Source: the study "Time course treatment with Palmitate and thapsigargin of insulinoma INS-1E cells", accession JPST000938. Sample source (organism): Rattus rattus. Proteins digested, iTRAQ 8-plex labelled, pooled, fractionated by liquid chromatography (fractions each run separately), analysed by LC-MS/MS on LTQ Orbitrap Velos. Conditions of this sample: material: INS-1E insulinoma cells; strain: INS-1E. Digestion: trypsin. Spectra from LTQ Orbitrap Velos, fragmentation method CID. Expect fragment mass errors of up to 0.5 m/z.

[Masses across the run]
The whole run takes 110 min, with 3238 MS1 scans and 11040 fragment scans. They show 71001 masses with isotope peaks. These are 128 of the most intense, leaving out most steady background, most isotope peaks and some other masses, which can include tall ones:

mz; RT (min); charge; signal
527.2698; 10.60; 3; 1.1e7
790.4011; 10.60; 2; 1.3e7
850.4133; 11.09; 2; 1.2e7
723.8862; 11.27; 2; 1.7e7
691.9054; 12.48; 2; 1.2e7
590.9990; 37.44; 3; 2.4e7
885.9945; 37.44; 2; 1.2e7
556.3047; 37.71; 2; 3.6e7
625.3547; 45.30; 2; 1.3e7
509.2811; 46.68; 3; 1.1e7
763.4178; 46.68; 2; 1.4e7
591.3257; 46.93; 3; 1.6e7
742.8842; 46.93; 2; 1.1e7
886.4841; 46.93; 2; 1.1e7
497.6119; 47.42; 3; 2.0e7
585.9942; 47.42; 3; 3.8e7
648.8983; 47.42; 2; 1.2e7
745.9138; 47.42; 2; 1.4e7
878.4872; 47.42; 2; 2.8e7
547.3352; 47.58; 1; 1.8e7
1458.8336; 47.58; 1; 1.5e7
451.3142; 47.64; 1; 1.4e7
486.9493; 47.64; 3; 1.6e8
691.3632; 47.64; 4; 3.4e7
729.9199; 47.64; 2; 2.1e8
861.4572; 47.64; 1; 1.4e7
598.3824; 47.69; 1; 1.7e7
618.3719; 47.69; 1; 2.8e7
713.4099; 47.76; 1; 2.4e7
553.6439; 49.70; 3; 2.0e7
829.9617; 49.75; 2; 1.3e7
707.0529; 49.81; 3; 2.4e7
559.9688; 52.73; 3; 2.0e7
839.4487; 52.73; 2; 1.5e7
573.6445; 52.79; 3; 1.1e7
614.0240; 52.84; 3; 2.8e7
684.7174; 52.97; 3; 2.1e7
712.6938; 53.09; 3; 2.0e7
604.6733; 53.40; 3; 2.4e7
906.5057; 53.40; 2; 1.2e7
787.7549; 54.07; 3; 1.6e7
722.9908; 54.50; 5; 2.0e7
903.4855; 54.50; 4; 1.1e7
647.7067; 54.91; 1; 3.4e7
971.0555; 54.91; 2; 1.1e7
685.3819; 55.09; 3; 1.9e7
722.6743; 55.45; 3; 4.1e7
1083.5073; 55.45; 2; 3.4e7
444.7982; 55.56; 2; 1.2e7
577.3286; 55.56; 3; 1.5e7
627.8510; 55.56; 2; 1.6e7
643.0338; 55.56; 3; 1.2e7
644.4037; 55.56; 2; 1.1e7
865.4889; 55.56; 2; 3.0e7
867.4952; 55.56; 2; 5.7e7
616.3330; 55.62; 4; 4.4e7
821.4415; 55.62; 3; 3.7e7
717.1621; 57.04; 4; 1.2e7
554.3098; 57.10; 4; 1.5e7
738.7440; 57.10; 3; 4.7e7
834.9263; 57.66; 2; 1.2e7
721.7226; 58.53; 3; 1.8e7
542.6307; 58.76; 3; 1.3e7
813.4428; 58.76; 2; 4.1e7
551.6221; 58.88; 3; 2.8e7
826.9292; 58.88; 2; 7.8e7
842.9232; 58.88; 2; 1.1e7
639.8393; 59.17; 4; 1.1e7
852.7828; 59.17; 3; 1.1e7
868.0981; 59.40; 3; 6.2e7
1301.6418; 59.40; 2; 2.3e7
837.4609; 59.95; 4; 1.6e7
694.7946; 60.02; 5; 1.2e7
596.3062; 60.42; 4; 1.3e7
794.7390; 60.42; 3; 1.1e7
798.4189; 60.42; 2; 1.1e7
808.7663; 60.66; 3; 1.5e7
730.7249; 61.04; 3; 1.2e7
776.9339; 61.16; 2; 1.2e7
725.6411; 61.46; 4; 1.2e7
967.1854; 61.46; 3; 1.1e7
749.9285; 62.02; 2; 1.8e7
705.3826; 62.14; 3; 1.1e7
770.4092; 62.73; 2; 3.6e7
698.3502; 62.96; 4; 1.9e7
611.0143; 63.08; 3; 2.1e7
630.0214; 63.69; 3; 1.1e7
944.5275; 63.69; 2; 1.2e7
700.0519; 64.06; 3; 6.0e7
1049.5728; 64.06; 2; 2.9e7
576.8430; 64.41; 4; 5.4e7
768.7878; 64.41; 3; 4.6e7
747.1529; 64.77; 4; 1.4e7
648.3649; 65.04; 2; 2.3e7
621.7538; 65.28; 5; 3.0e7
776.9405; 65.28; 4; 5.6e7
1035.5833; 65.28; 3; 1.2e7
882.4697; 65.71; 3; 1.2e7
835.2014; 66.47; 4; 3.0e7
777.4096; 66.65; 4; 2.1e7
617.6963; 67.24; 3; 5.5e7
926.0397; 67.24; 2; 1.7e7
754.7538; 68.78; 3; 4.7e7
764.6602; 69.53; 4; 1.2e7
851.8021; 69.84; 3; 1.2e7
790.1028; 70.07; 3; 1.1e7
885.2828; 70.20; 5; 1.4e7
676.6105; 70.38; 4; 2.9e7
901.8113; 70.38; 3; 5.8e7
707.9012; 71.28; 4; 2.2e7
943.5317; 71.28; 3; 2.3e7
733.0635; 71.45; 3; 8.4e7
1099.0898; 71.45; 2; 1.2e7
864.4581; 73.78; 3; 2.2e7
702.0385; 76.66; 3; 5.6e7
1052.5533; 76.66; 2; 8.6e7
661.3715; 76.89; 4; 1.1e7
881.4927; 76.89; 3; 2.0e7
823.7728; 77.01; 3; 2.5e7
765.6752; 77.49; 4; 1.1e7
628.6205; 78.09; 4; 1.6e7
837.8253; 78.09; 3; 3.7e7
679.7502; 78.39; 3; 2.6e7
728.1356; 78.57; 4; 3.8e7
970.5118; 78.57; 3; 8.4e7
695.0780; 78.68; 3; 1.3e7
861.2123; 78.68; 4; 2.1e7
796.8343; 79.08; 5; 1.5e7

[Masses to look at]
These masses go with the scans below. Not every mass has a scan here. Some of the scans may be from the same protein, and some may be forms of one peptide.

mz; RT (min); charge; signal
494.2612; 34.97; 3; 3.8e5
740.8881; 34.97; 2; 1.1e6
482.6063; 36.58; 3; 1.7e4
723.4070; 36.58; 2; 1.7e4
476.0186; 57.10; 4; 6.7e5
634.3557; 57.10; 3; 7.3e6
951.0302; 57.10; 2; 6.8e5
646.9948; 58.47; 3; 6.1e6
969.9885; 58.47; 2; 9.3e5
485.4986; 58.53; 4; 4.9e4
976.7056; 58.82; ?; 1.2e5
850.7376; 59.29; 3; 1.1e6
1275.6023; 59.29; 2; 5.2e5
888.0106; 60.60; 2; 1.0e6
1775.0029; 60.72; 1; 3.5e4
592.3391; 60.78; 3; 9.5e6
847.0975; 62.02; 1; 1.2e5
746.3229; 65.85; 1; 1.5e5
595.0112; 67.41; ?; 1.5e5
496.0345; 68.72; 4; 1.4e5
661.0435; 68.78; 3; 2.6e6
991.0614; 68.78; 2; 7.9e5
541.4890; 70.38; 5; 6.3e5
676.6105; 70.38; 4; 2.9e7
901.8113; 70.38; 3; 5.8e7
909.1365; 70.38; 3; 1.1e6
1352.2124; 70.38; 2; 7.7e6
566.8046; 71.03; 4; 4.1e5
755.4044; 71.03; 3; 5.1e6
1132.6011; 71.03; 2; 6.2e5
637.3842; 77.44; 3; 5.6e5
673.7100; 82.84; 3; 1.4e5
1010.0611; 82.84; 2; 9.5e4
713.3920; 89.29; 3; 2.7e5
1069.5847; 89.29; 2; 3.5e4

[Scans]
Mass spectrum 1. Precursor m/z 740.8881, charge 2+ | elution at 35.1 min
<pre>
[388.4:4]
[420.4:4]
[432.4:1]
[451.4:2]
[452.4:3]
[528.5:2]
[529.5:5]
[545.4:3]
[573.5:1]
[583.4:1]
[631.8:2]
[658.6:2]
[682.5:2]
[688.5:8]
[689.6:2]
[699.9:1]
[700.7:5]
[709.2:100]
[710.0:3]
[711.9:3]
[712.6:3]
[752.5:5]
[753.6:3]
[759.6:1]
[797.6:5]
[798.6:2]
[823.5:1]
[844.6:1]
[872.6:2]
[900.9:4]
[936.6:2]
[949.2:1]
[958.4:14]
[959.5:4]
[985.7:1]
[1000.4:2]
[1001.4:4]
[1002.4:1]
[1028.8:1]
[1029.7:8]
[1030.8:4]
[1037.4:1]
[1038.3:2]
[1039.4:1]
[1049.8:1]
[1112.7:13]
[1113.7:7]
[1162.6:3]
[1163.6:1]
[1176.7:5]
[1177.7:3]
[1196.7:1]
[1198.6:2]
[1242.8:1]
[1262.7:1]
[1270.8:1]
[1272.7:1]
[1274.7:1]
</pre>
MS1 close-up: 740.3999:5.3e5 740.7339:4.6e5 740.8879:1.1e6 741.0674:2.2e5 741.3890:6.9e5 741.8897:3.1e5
Putative peptide: (+304.21)-M(+15.99)ANDAILQER
Probability correct: 90%
Matched peaks: 958.4 is y8 | 1029.7 is y9 | 752.5 is b4 | 1030.8 is y9 isotope | 959.5 is y8 isotope | 712.6 is y6-NH3 | 452.4 is b1 | 545.4 is y4 | 936.6 is b6

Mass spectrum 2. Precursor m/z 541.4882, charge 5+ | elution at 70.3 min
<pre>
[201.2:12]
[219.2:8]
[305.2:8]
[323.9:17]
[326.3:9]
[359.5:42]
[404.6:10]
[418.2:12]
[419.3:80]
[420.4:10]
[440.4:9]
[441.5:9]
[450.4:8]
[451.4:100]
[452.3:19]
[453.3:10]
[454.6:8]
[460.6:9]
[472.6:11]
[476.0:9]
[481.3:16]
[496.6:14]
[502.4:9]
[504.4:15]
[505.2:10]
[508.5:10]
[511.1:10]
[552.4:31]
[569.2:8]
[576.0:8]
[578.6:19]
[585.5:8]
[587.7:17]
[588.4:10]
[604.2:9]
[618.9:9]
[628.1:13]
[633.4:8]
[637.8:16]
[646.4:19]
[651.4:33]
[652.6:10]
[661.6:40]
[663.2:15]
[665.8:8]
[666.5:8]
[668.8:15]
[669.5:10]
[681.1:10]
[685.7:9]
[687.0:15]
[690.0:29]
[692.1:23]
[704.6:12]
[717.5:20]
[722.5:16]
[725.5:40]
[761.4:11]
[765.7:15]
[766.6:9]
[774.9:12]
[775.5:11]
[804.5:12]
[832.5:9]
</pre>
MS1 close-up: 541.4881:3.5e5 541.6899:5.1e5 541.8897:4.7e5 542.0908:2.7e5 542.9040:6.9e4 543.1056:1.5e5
Putative peptide: (+304.21)-NINADEAAAM(+15.99)GAVYQAAALSK(+304.21)
Probability correct: 99%
Matched peaks: 451.4 is y1 | 419.3 is b1 | 359.5 is b4²⁺ | 661.6 is b10²⁺ | 725.5 is b12²⁺ | 651.4 is y3 | 552.4 is b8²⁺ | 690.0 is b11²⁺ | 692.1 is y11²⁺ | 717.5 is b4 | 452.3 is y1 isotope | 578.6 is y8²⁺ | 646.4 is b3 | 722.5 is y4 | 504.4 is a2 | 765.7 is y12²⁺ | 628.1 is y9²⁺ | 804.5 is a5 | 774.9 is b13²⁺ | 704.6 is y4-H2O | 652.6 is y3 isotope | 420.4 is b1 isotope | 832.5 is b5

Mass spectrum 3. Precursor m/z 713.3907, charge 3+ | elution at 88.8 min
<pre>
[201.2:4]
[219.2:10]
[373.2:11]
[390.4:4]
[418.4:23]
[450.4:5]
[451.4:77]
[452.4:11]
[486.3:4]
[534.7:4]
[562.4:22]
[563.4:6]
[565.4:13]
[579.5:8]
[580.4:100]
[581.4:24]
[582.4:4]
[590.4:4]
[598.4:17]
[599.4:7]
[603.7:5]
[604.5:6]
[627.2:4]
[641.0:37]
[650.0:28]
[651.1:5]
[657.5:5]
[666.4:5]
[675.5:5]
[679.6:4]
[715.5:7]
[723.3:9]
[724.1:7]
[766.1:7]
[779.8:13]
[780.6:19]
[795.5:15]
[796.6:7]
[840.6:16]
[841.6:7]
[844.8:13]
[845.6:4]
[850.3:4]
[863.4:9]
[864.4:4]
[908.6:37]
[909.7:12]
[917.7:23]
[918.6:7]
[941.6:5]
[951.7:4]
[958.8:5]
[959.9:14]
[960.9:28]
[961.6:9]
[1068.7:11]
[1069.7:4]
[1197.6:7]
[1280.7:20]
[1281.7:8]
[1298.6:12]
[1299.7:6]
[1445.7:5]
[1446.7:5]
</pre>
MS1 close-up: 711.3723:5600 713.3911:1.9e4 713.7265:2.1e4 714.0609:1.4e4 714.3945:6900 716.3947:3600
Putative peptide: (+304.21)-IFTELC(+57.02)ETFLEK(+304.21)
Probability correct: 99%
Matched peaks: 580.4 is y2 | 451.4 is y1 | 908.6 is b5 | 641.0 is b8-H2O²⁺ | 650.0 is b8²⁺ | 581.4 is y2 isotope | 418.4 is b1 | 562.4 is y2-H2O | 1280.7 is b8-H2O | 840.6 is y4 | 795.5 is b4 | 779.8 is b10²⁺ | 844.8 is b11²⁺ | 565.4 is b2 | 1298.6 is b8 | 909.7 is b5 isotope | 1068.7 is b6 | 452.4 is y1 isotope | 723.3 is b9²⁺ | 1281.7 is b8-H2O isotope | 841.6 is y4 isotope | 796.6 is b4 isotope | 1197.6 is b7 | 1299.7 is b8 isotope | 666.4 is b3 | 1445.7 is b9 | 941.6 is y5 | 675.5 is y3-H2O | 1446.7 is b9 isotope | 390.4 is a1 | 590.4 is b7-H2O²⁺ | 1069.7 is b6 isotope

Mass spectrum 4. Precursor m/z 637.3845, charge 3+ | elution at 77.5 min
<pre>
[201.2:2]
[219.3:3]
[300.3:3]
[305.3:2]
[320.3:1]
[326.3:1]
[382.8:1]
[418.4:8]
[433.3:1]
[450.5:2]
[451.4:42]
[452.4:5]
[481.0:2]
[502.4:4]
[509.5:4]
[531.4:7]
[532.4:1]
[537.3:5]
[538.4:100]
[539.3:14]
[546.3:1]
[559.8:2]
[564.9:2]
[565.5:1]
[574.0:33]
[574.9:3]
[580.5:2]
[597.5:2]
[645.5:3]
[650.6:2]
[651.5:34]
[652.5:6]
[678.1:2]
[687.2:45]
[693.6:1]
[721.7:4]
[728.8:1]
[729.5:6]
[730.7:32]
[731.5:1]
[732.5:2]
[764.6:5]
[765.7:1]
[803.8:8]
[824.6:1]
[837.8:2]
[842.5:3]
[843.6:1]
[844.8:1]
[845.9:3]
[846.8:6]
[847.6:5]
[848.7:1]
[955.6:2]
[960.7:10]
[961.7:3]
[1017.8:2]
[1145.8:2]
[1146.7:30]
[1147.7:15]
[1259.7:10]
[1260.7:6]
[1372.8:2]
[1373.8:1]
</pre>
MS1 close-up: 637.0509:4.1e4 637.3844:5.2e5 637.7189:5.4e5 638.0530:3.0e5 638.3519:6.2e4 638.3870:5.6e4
Putative peptide: (+304.21)-LLNSDLGELISK(+304.21)
Probability correct: 99%
Matched peaks: 538.4 is y2 | 687.2 is b10²⁺ | 451.4 is y1 | 651.5 is y3 | 574.0 is b8²⁺ | 730.7 is b11²⁺ | 1146.7 is b8 | 1147.7 is b8 isotope | 539.3 is y2 isotope | 960.7 is b6 | 1259.7 is b9 | 418.4 is b1 | 531.4 is b2 | 652.5 is y3 isotope | 1260.7 is b9 isotope | 847.6 is b5 | 452.4 is y1 isotope | 764.6 is y4 | 721.7 is b11-H2O²⁺ | 509.5 is b7²⁺ | 961.7 is b6 isotope | 645.5 is b3 | 1017.8 is b7 | 1372.8 is b10 | 732.5 is b4 | 532.4 is b2 isotope | 765.7 is y4 isotope | 1373.8 is b10 isotope | 848.7 is b5 isotope

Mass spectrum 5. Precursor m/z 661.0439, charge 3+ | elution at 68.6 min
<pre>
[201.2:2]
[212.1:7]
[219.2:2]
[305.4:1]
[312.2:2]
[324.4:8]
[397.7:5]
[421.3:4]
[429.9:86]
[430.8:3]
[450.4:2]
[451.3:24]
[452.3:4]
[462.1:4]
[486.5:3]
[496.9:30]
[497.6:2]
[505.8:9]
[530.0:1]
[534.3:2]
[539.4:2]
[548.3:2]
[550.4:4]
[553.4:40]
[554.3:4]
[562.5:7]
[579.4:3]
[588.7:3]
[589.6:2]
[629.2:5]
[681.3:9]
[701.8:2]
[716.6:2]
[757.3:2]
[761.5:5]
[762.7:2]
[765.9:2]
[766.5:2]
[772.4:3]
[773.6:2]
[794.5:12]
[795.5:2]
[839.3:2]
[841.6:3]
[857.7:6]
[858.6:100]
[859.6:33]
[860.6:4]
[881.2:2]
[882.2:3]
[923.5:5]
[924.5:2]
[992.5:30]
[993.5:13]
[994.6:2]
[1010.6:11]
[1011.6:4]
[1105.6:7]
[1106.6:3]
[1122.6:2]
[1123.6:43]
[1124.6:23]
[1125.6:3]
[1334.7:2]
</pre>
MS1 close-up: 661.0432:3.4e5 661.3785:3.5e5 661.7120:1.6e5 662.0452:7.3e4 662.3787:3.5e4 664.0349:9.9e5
Putative peptide: (+304.21)-NDFIESLPNPVK(+304.21)
Probability correct: 99%
Matched peaks: 858.6 is y5 | 429.9 is y5²⁺ | 1123.6 is b7 | 553.4 is b7-H2O²⁺ | 859.6 is y5 isotope | 496.9 is b6-H2O²⁺ | 992.5 is b6-H2O | 451.3 is y1 | 1124.6 is b7 isotope | 993.5 is b6-H2O isotope | 794.5 is b4 | 1010.6 is b6 | 681.3 is b3 | 505.8 is b6²⁺ | 324.4 is y3²⁺ | 562.5 is b7²⁺ | 1105.6 is b7-H2O | 761.5 is y4 | 923.5 is b5 | 550.4 is y2 | 452.3 is y1 isotope | 1011.6 is b6 isotope | 1106.6 is b7-H2O isotope | 841.6 is y5-NH3 | 486.5 is y6²⁺ | 1334.7 is b9 | 795.5 is b4 isotope | 765.9 is b11²⁺ | 762.7 is y4 isotope | 924.5 is b5 isotope

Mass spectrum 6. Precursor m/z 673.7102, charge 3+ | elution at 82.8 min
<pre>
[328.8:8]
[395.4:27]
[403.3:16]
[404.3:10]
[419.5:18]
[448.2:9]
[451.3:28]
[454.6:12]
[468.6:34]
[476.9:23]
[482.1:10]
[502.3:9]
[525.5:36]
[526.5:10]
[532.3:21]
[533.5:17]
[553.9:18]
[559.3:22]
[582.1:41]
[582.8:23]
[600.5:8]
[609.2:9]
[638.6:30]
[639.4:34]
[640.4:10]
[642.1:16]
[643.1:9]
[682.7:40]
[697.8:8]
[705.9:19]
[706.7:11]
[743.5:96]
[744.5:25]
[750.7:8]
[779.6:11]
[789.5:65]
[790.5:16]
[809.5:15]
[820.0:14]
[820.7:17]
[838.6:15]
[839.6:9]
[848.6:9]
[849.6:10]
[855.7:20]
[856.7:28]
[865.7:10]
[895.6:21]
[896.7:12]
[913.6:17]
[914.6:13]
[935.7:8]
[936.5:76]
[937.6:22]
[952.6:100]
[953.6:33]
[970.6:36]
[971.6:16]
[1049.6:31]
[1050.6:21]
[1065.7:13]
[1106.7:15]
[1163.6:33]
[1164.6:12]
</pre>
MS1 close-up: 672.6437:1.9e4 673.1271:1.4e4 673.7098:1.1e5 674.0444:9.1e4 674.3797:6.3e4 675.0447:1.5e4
Putative peptide: (+304.21)-NLQEFLGGLSPGVLDR
Probability correct: 99%
Matched peaks: 743.5 is y7 | 936.5 is b5 | 789.5 is b4 | 582.1 is b8²⁺ | 682.7 is b10²⁺ | 525.5 is b6²⁺ | 970.6 is y10 | 1163.6 is b8 | 1049.6 is b6 | 937.6 is b5 isotope | 559.3 is y5 | 1050.6 is b6 isotope | 913.6 is y9 | 790.5 is b4 isotope | 403.3 is y3 | 971.6 is y10 isotope | 1106.7 is b7 | 1164.6 is b8 isotope | 865.7 is b14²⁺ | 502.3 is y4 | 328.8 is y6²⁺

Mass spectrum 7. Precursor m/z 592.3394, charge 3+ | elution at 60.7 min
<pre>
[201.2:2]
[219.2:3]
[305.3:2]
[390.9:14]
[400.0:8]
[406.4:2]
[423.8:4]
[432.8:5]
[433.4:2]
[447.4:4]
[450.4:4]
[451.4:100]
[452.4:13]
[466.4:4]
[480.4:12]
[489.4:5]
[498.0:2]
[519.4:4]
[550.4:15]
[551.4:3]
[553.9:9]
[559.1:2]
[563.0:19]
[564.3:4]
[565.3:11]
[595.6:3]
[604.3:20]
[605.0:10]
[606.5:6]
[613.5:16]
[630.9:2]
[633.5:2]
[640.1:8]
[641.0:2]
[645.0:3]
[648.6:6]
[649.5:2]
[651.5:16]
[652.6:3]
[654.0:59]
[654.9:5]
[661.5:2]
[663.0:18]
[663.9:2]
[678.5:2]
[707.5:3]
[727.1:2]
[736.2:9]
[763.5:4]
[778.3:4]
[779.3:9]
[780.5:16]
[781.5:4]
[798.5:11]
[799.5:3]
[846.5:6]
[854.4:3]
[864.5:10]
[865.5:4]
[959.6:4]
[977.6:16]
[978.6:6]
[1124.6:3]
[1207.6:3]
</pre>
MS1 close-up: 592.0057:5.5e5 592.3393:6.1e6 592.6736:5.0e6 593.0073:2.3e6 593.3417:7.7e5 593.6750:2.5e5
Putative peptide: (+304.21)-TIEDTLM(+15.99)TVK(+304.21)
Probability correct: 99%
Matched peaks: 451.4 is y1 | 654.0 is b9-H2O²⁺ | 604.3 is b8-H2O²⁺ | 563.0 is b7²⁺ | 663.0 is b9²⁺ | 780.5 is y4-H2O | 651.5 is y3 | 613.5 is b8²⁺ | 977.6 is b6 | 550.4 is y2 | 452.4 is y1 isotope | 480.4 is b6-H2O²⁺ | 798.5 is y4 | 864.5 is b5 | 553.9 is b7-H2O²⁺ | 400.0 is y4²⁺ | 846.5 is b5-H2O | 648.6 is b3 | 978.6 is b6 isotope | 489.4 is b6²⁺ | 432.8 is b5²⁺ | 447.4 is y5-H2O²⁺ | 763.5 is b4 | 519.4 is b2 | 423.8 is b5-H2O²⁺ | 959.6 is b6-H2O | 564.3 is y7²⁺ | 865.5 is b5 isotope | 652.6 is y3 isotope | 799.5 is y4 isotope | 551.4 is y2 isotope | 1124.6 is b7 | 406.4 is b1 | 649.5 is b3 isotope

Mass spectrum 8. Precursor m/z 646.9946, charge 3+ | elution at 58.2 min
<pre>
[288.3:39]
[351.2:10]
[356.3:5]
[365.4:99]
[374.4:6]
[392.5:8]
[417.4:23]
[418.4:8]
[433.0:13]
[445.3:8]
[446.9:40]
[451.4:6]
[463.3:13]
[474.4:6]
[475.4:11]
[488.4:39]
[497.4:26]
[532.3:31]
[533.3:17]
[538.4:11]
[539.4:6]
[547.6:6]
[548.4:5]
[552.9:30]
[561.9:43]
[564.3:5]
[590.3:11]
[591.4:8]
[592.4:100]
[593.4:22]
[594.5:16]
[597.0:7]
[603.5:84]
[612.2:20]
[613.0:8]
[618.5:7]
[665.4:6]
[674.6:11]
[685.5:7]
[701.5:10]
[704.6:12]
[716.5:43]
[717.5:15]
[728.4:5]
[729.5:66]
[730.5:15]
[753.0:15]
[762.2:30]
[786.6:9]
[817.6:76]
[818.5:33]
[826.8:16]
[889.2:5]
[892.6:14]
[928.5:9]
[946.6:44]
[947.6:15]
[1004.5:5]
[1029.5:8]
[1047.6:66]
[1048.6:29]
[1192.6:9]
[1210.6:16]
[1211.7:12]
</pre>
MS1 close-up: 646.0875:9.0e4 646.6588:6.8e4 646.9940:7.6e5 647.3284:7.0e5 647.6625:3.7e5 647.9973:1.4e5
Putative peptide: (+304.21)-SAEHYTETALDEIR
Probability correct: 99%
Matched peaks: 592.4 is b3 | 365.4 is b4²⁺ | 603.5 is b8-H2O²⁺ | 817.6 is y7 | 729.5 is b4 | 1047.6 is y9 | 946.6 is y8 | 716.5 is y6 | 561.9 is b7²⁺ | 446.9 is b5²⁺ | 288.3 is y2 | 818.5 is y7 isotope | 532.3 is y4 | 552.9 is b7-H2O²⁺ | 762.2 is b11²⁺ | 1048.6 is y9 isotope | 497.4 is b6²⁺ | 417.4 is y3 | 593.4 is b3 isotope | 612.2 is b8²⁺ | 826.8 is b12²⁺ | 1210.6 is y10 | 730.5 is b4 isotope | 753.0 is b11-H2O²⁺ | 717.5 is y6 isotope | 947.6 is y8 isotope | 892.6 is b5 | 463.3 is b2 | 704.6 is b10²⁺ | 1211.7 is y10 isotope | 674.6 is y11²⁺ | 701.5 is a4 | 928.5 is y8-H2O | 392.5 is b1 | 418.4 is y3 isotope | 597.0 is y10-H2O²⁺ | 665.4 is y11-H2O²⁺ | 564.3 is a3

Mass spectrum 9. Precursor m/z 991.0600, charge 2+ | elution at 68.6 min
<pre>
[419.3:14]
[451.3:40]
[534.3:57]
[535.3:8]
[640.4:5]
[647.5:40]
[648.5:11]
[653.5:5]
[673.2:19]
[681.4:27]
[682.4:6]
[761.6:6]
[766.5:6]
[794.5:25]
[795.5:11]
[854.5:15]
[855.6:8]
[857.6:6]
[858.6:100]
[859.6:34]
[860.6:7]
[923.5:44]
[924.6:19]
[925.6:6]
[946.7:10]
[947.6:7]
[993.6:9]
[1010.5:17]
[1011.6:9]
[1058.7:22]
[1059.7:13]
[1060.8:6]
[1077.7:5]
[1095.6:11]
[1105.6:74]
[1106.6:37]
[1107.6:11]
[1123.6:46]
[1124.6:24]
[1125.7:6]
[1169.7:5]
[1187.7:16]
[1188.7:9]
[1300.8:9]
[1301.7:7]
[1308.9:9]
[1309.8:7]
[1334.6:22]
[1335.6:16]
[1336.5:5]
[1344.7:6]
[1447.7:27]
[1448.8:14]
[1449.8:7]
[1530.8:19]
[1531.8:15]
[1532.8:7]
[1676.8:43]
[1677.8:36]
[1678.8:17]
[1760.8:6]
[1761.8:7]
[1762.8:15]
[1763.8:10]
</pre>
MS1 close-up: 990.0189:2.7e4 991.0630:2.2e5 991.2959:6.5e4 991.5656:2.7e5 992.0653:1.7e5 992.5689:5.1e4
The same neutral mass as scan 5, at another charge and at about the same time. Recurring here: scan 5's b4, b5, b6, b7, b9, y1, y4 and y5.
Putative peptide: (+304.21)-NDFIESLPNPVK(+304.21)
Probability correct: 99%
Matched peaks: 858.6 is y5 | 1105.6 is b7-H2O | 534.3 is b2 | 1123.6 is b7 | 923.5 is b5 | 647.5 is y3 | 451.3 is y1 | 1106.6 is b7-H2O isotope | 859.6 is y5 isotope | 681.4 is b3 | 794.5 is b4 | 1124.6 is b7 isotope | 1058.7 is y7 | 1334.6 is b9 | 1530.8 is b11 | 924.6 is b5 isotope | 1010.5 is b6 | 1187.7 is y8 | 1335.6 is b9 isotope | 1531.8 is b11 isotope | 419.3 is b1 | 1059.7 is y7 isotope | 648.5 is y3 isotope | 795.5 is b4 isotope | 1095.6 is a7 | 993.6 is b6-NH3 | 1300.8 is y9 | 1011.6 is b6 isotope | 1188.7 is y8 isotope | 535.3 is b2 isotope | 1301.7 is y9 isotope | 761.6 is y4 | 682.4 is b3 isotope | 766.5 is a4 | 653.5 is a3 | 1169.7 is y8-H2O

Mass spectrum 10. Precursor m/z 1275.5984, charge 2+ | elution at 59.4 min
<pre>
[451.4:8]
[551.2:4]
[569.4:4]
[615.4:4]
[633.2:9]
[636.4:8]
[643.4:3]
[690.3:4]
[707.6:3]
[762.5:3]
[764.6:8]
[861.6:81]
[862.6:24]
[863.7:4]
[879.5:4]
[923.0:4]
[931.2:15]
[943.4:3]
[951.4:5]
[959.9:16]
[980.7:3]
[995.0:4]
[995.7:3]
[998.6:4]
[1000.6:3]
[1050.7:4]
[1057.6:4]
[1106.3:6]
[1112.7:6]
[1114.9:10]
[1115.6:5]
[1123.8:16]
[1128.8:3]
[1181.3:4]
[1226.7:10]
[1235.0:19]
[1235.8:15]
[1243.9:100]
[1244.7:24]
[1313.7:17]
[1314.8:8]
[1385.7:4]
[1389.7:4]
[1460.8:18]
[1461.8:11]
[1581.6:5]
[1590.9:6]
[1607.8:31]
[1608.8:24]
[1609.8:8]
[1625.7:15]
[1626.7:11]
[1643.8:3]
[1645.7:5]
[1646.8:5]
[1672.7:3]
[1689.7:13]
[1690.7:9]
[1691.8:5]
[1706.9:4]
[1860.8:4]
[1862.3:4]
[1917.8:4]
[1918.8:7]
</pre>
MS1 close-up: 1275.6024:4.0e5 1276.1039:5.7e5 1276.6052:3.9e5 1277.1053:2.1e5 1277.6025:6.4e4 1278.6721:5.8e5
Putative peptide: (+42.01)-M(+15.99)DEQAGPGVFFSNNHPGAGGAK(+304.21)
Probability correct: 99%
Matched peaks: 861.6 is y7 | 1607.8 is y13 | 862.6 is y7 isotope | 1608.8 is y13 isotope | 1460.8 is y12 | 1313.7 is y11 | 959.9 is y17²⁺ | 1123.8 is y20²⁺ | 931.2 is y16²⁺ | 1689.7 is b15 | 1461.8 is y12 isotope | 1226.7 is y10 | 1690.7 is b15 isotope | 633.2 is b5 | 451.4 is y1 | 1314.8 is y11 isotope | 764.6 is y6 | 636.4 is y4 | 1112.7 is y9 | 1590.9 is y13-NH3 | 615.4 is b5-H2O | 998.6 is y8 | 995.0 is y18²⁺ | 690.3 is b6 | 1181.3 is y21²⁺ | 1706.9 is y14 | 707.6 is y5 | 980.7 is y8-H2O | 1672.7 is b15-NH3 | 943.4 is b9

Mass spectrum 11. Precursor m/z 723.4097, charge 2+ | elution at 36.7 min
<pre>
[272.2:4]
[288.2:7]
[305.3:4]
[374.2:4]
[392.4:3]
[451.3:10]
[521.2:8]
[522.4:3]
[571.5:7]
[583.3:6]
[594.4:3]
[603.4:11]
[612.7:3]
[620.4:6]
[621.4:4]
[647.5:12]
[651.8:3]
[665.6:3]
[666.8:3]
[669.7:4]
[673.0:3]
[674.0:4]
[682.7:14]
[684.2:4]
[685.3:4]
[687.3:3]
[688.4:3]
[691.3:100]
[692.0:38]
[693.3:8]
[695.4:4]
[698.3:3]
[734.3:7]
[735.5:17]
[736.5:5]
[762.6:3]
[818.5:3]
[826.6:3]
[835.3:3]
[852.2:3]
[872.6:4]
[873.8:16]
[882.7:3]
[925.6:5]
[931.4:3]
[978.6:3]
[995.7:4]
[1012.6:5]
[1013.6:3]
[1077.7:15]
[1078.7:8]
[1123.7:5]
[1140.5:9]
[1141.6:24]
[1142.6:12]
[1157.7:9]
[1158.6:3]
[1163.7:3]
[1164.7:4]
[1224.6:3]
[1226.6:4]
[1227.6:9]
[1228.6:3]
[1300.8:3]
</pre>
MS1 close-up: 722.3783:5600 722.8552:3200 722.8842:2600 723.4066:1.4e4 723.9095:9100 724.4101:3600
Putative peptide: (+304.21)-SEVDM(+15.99)LK(+304.21)
Probability correct: 90%
Matched peaks: 735.5 is b4 | 603.4 is b3-NH3 | 451.3 is y1 | 521.2 is b2 | 620.4 is b3 | 925.6 is y5 | 736.5 is b4 isotope | 995.7 is b6 | 522.4 is b2 isotope | 826.6 is y4 | 392.4 is b1

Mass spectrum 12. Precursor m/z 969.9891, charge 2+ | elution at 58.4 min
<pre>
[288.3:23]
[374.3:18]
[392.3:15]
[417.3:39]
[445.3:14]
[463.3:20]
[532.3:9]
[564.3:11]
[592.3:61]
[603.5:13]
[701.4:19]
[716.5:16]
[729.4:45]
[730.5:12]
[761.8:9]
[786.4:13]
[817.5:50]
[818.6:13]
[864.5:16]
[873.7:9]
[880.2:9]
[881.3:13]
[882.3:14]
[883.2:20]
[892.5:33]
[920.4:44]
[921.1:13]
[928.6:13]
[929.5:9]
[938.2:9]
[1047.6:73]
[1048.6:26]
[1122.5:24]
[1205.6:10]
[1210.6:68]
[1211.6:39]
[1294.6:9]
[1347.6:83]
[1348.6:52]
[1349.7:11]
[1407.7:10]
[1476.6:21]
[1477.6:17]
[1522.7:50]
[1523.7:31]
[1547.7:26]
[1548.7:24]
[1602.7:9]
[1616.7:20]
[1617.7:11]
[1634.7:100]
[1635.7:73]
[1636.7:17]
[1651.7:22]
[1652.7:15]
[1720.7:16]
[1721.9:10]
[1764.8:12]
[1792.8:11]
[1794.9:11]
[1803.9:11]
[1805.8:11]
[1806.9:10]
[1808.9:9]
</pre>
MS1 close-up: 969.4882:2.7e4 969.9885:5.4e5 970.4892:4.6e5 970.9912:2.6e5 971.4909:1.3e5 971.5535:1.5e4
The same neutral mass as scan 8, at another charge and at about the same time. The peaks in common include scan 8's b5, y2, y3, y4, y6, y7, y9 and y10.
Putative peptide: (+304.21)-SAEHYTETALDEIR
Probability correct: 99%
Matched peaks: 1347.6 is y11 | 1047.6 is y9 | 1210.6 is y10 | 592.3 is b3 | 1348.6 is y11 isotope | 1522.7 is b11 | 817.5 is y7 | 729.4 is b4 | 1211.6 is y10 isotope | 417.3 is y3 | 892.5 is b5 | 1523.7 is b11 isotope | 1547.7 is y13 | 1048.6 is y9 isotope | 1122.5 is b7 | 1548.7 is y13 isotope | 288.3 is y2 | 1651.7 is b12 | 1476.6 is y12 | 463.3 is b2 | 701.4 is a4 | 1477.6 is y12 isotope | 716.5 is y6 | 864.5 is a5 | 1652.7 is b12 isotope | 392.3 is b1 | 445.3 is b2-H2O | 928.6 is y8-H2O | 818.6 is y7 isotope | 730.5 is b4 isotope | 1764.8 is b13 | 564.3 is a3 | 1205.6 is b8-H2O | 1407.7 is b10 | 532.3 is y4 | 1294.6 is b9 | 929.5 is y8-H2O isotope

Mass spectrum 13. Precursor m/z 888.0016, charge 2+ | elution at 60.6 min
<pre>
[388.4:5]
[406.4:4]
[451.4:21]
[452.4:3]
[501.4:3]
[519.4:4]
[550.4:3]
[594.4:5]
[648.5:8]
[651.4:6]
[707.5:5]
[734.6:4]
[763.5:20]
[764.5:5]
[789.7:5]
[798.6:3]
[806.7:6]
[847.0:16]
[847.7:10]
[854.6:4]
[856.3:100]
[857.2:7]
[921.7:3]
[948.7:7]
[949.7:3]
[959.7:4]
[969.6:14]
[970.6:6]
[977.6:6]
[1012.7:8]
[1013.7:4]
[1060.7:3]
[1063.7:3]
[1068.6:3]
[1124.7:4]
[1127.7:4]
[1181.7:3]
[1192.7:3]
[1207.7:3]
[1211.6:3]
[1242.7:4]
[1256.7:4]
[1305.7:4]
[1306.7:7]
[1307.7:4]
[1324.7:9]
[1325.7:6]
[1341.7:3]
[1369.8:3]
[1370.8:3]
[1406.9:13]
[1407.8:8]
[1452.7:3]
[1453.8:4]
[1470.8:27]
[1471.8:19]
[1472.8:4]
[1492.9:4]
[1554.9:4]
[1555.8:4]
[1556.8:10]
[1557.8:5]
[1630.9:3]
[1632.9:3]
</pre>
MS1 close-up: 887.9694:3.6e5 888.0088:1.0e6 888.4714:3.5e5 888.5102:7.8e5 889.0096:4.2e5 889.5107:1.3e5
The same neutral mass as scan 7, at another charge and at about the same time. Shared peaks include that scan's b3, b4, b6, b7, y1, y2, y3 and y4.
Putative peptide: (+304.21)-TIEDTLM(+15.99)TVK(+304.21)
Probability correct: 99%
Matched peaks: 451.4 is y1 | 763.5 is b4 | 1324.7 is b9 | 1012.7 is y6 | 648.5 is b3 | 1306.7 is b9-H2O | 977.6 is b6 | 651.4 is y3 | 1325.7 is b9 isotope | 764.5 is b4 isotope | 1124.7 is b7 | 1127.7 is y7 | 1307.7 is b9-H2O isotope | 406.4 is b1 | 519.4 is b2 | 1013.7 is y6 isotope | 1256.7 is y8 | 959.7 is b6-H2O | 550.4 is y2 | 1207.7 is b8-H2O | 1369.8 is y9 | 501.4 is b2-H2O | 798.6 is y4 | 452.4 is y1 isotope

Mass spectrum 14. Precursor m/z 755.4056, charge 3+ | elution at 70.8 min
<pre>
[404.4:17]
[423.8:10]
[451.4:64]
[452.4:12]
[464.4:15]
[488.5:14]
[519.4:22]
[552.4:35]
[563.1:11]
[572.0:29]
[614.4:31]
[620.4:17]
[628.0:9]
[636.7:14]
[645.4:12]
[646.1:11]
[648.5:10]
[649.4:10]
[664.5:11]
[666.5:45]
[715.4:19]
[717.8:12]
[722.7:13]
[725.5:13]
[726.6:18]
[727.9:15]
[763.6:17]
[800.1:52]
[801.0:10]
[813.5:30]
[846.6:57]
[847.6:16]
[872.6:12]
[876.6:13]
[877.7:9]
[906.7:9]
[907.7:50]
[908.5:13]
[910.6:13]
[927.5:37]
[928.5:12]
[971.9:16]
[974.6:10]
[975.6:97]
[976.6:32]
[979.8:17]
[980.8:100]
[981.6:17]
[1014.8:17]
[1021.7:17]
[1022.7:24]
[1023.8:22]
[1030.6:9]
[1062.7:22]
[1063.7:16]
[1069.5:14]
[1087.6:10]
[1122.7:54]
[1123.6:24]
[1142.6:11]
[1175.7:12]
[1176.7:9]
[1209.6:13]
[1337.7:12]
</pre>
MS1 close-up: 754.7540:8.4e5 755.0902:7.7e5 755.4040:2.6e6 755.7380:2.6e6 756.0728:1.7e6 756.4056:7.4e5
Putative peptide: (+304.21)-VDTILEFSQNM(+15.99)NTK(+304.21)
Probability correct: 99%
Matched peaks: 975.6 is b6 | 451.4 is y1 | 846.6 is b5 | 1122.7 is b7 | 800.1 is b11²⁺ | 907.7 is b13²⁺ | 666.5 is y3 | 927.5 is y5 | 552.4 is y2 | 976.6 is b6 isotope | 813.5 is y4 | 572.0 is y7²⁺ | 1123.6 is b7 isotope | 519.4 is b2 | 715.4 is b4-H2O | 726.6 is b10²⁺ | 404.4 is b1 | 620.4 is b3 | 847.6 is b5 isotope | 464.4 is y5²⁺ | 1209.6 is b8 | 645.4 is y8²⁺ | 928.5 is y5 isotope | 1337.7 is b9 | 452.4 is y1 isotope | 1142.6 is y7 | 649.4 is y3-NH3 | 648.5 is y3-H2O

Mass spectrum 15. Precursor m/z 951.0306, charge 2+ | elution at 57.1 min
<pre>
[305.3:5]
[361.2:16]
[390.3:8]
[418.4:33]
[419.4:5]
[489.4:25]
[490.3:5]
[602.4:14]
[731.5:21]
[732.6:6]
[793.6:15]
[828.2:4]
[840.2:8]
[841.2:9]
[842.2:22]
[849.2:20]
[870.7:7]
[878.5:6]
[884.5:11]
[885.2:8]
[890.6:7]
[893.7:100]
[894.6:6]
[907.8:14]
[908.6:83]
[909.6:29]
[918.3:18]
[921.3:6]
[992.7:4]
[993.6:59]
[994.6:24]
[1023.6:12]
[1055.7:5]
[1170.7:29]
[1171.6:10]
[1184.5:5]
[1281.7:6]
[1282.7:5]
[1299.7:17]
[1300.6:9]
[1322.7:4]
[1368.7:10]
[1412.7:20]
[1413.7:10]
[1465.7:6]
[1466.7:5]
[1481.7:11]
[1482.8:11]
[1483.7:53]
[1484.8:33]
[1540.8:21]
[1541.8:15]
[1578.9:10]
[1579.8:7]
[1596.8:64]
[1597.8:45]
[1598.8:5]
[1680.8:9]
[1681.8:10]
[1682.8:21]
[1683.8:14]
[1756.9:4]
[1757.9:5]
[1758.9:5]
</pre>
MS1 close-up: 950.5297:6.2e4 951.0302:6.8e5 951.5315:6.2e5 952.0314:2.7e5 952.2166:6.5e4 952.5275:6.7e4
Putative peptide: (+304.21)-IALEFDK(+304.21)DRAD
Probability correct: 99%
Matched peaks: 908.6 is y5 | 993.6 is b6 | 1483.7 is y10 | 418.4 is b1 | 1484.8 is y10 isotope | 1170.7 is y7 | 909.6 is y5 isotope | 489.4 is b2 | 994.6 is b6 isotope | 731.5 is b4 | 1540.8 is b8 | 1412.7 is y9 | 849.2 is b9²⁺ | 1299.7 is y8 | 361.2 is y3 | 1541.8 is b8 isotope | 602.4 is b3 | 1023.6 is y6 | 884.5 is b10²⁺ | 1413.7 is y9 isotope | 1171.6 is y7 isotope | 1300.6 is y8 isotope | 390.3 is a1 | 890.6 is y5-H2O | 878.5 is b5 | 732.6 is b4 isotope | 1465.7 is y10-H2O | 1281.7 is y8-H2O | 419.4 is b1 isotope | 490.3 is b2 isotope

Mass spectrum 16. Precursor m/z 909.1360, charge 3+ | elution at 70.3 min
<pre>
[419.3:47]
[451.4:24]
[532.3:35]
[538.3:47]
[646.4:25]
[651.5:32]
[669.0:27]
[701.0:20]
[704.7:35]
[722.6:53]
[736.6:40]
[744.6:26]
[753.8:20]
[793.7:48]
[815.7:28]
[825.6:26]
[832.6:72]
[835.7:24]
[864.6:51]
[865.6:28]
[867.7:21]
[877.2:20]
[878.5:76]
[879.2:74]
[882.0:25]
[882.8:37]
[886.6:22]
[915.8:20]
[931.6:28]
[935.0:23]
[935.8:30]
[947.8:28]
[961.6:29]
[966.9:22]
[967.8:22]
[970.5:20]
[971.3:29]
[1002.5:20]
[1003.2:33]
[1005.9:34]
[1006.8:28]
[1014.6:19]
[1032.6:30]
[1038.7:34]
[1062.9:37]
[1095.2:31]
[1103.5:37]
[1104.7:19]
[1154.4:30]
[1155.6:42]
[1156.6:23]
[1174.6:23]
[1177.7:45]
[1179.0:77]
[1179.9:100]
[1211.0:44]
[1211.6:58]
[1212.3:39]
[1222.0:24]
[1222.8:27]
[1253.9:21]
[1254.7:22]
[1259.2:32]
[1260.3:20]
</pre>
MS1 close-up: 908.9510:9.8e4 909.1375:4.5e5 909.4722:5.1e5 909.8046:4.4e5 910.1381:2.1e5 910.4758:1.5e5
Putative peptide: unknown

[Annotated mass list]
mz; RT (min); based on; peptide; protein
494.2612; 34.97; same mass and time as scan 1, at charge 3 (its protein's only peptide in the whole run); (+304.21)-M(+15.99)ANDAILQER; Ncoa5 (rests on one peptide)
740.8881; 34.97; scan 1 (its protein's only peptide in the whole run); (+304.21)-M(+15.99)ANDAILQER; Ncoa5 (rests on one peptide)
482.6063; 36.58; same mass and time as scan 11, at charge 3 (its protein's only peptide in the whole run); (+304.21)-SEVDM(+15.99)LK(+304.21); Anxa2 (rests on one peptide)
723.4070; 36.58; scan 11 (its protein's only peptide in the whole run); (+304.21)-SEVDM(+15.99)LK(+304.21); Anxa2 (rests on one peptide)
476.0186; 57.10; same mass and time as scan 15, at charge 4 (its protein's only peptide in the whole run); (+304.21)-IALEFDK(+304.21)DRAD; Lactb (rests on one peptide)
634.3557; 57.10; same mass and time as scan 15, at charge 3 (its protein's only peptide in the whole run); (+304.21)-IALEFDK(+304.21)DRAD; Lactb (rests on one peptide)
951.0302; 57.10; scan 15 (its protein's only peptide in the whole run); (+304.21)-IALEFDK(+304.21)DRAD; Lactb (rests on one peptide)
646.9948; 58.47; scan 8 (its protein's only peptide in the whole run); (+304.21)-SAEHYTETALDEIR; Srpk1 (rests on one peptide)
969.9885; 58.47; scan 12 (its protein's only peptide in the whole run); (+304.21)-SAEHYTETALDEIR; Srpk1 (rests on one peptide)
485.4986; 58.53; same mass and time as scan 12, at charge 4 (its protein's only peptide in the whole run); (+304.21)-SAEHYTETALDEIR; Srpk1 (rests on one peptide)
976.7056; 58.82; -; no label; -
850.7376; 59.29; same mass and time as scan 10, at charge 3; (+42.01)-M(+15.99)DEQAGPGVFFSNNHPGAGGAK(+304.21); Strn
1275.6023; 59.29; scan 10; (+42.01)-M(+15.99)DEQAGPGVFFSNNHPGAGGAK(+304.21); Strn
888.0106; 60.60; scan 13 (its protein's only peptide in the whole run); (+304.21)-TIEDTLM(+15.99)TVK(+304.21); Arfip1 (rests on one peptide)
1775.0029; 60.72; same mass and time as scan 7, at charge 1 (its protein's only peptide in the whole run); (+304.21)-TIEDTLM(+15.99)TVK(+304.21); Arfip1 (rests on one peptide)
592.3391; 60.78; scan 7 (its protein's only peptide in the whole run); (+304.21)-TIEDTLM(+15.99)TVK(+304.21); Arfip1 (rests on one peptide)
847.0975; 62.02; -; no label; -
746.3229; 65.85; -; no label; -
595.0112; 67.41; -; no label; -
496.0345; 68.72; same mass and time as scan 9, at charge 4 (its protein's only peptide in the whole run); (+304.21)-NDFIESLPNPVK(+304.21); Nap1l5 (rests on one peptide)
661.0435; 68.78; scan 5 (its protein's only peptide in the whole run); (+304.21)-NDFIESLPNPVK(+304.21); Nap1l5 (rests on one peptide)
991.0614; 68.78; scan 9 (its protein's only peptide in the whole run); (+304.21)-NDFIESLPNPVK(+304.21); Nap1l5 (rests on one peptide)
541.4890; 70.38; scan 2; (+304.21)-NINADEAAAM(+15.99)GAVYQAAALSK(+304.21); Hyou1
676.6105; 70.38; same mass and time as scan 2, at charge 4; (+304.21)-NINADEAAAM(+15.99)GAVYQAAALSK(+304.21); Hyou1
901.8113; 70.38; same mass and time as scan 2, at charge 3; (+304.21)-NINADEAAAM(+15.99)GAVYQAAALSK(+304.21); Hyou1
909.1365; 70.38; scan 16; no label; -
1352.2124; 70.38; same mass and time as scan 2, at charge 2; (+304.21)-NINADEAAAM(+15.99)GAVYQAAALSK(+304.21); Hyou1
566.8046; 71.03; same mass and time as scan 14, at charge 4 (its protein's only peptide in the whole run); (+304.21)-VDTILEFSQNM(+15.99)NTK(+304.21); Xpo1 (rests on one peptide)
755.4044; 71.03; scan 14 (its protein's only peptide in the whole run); (+304.21)-VDTILEFSQNM(+15.99)NTK(+304.21); Xpo1 (rests on one peptide)
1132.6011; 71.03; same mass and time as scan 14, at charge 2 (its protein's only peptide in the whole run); (+304.21)-VDTILEFSQNM(+15.99)NTK(+304.21); Xpo1 (rests on one peptide)
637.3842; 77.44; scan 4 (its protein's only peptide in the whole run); (+304.21)-LLNSDLGELISK(+304.21); Ptk2 (rests on one peptide)
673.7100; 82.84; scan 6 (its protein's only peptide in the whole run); (+304.21)-NLQEFLGGLSPGVLDR; Gtf2h4 (rests on one peptide)
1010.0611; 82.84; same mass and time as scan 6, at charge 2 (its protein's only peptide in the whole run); (+304.21)-NLQEFLGGLSPGVLDR; Gtf2h4 (rests on one peptide)
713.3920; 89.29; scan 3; (+304.21)-IFTELC(+57.02)ETFLEK(+304.21); Tnpo3
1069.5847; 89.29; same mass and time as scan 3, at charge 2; (+304.21)-IFTELC(+57.02)ETFLEK(+304.21); Tnpo3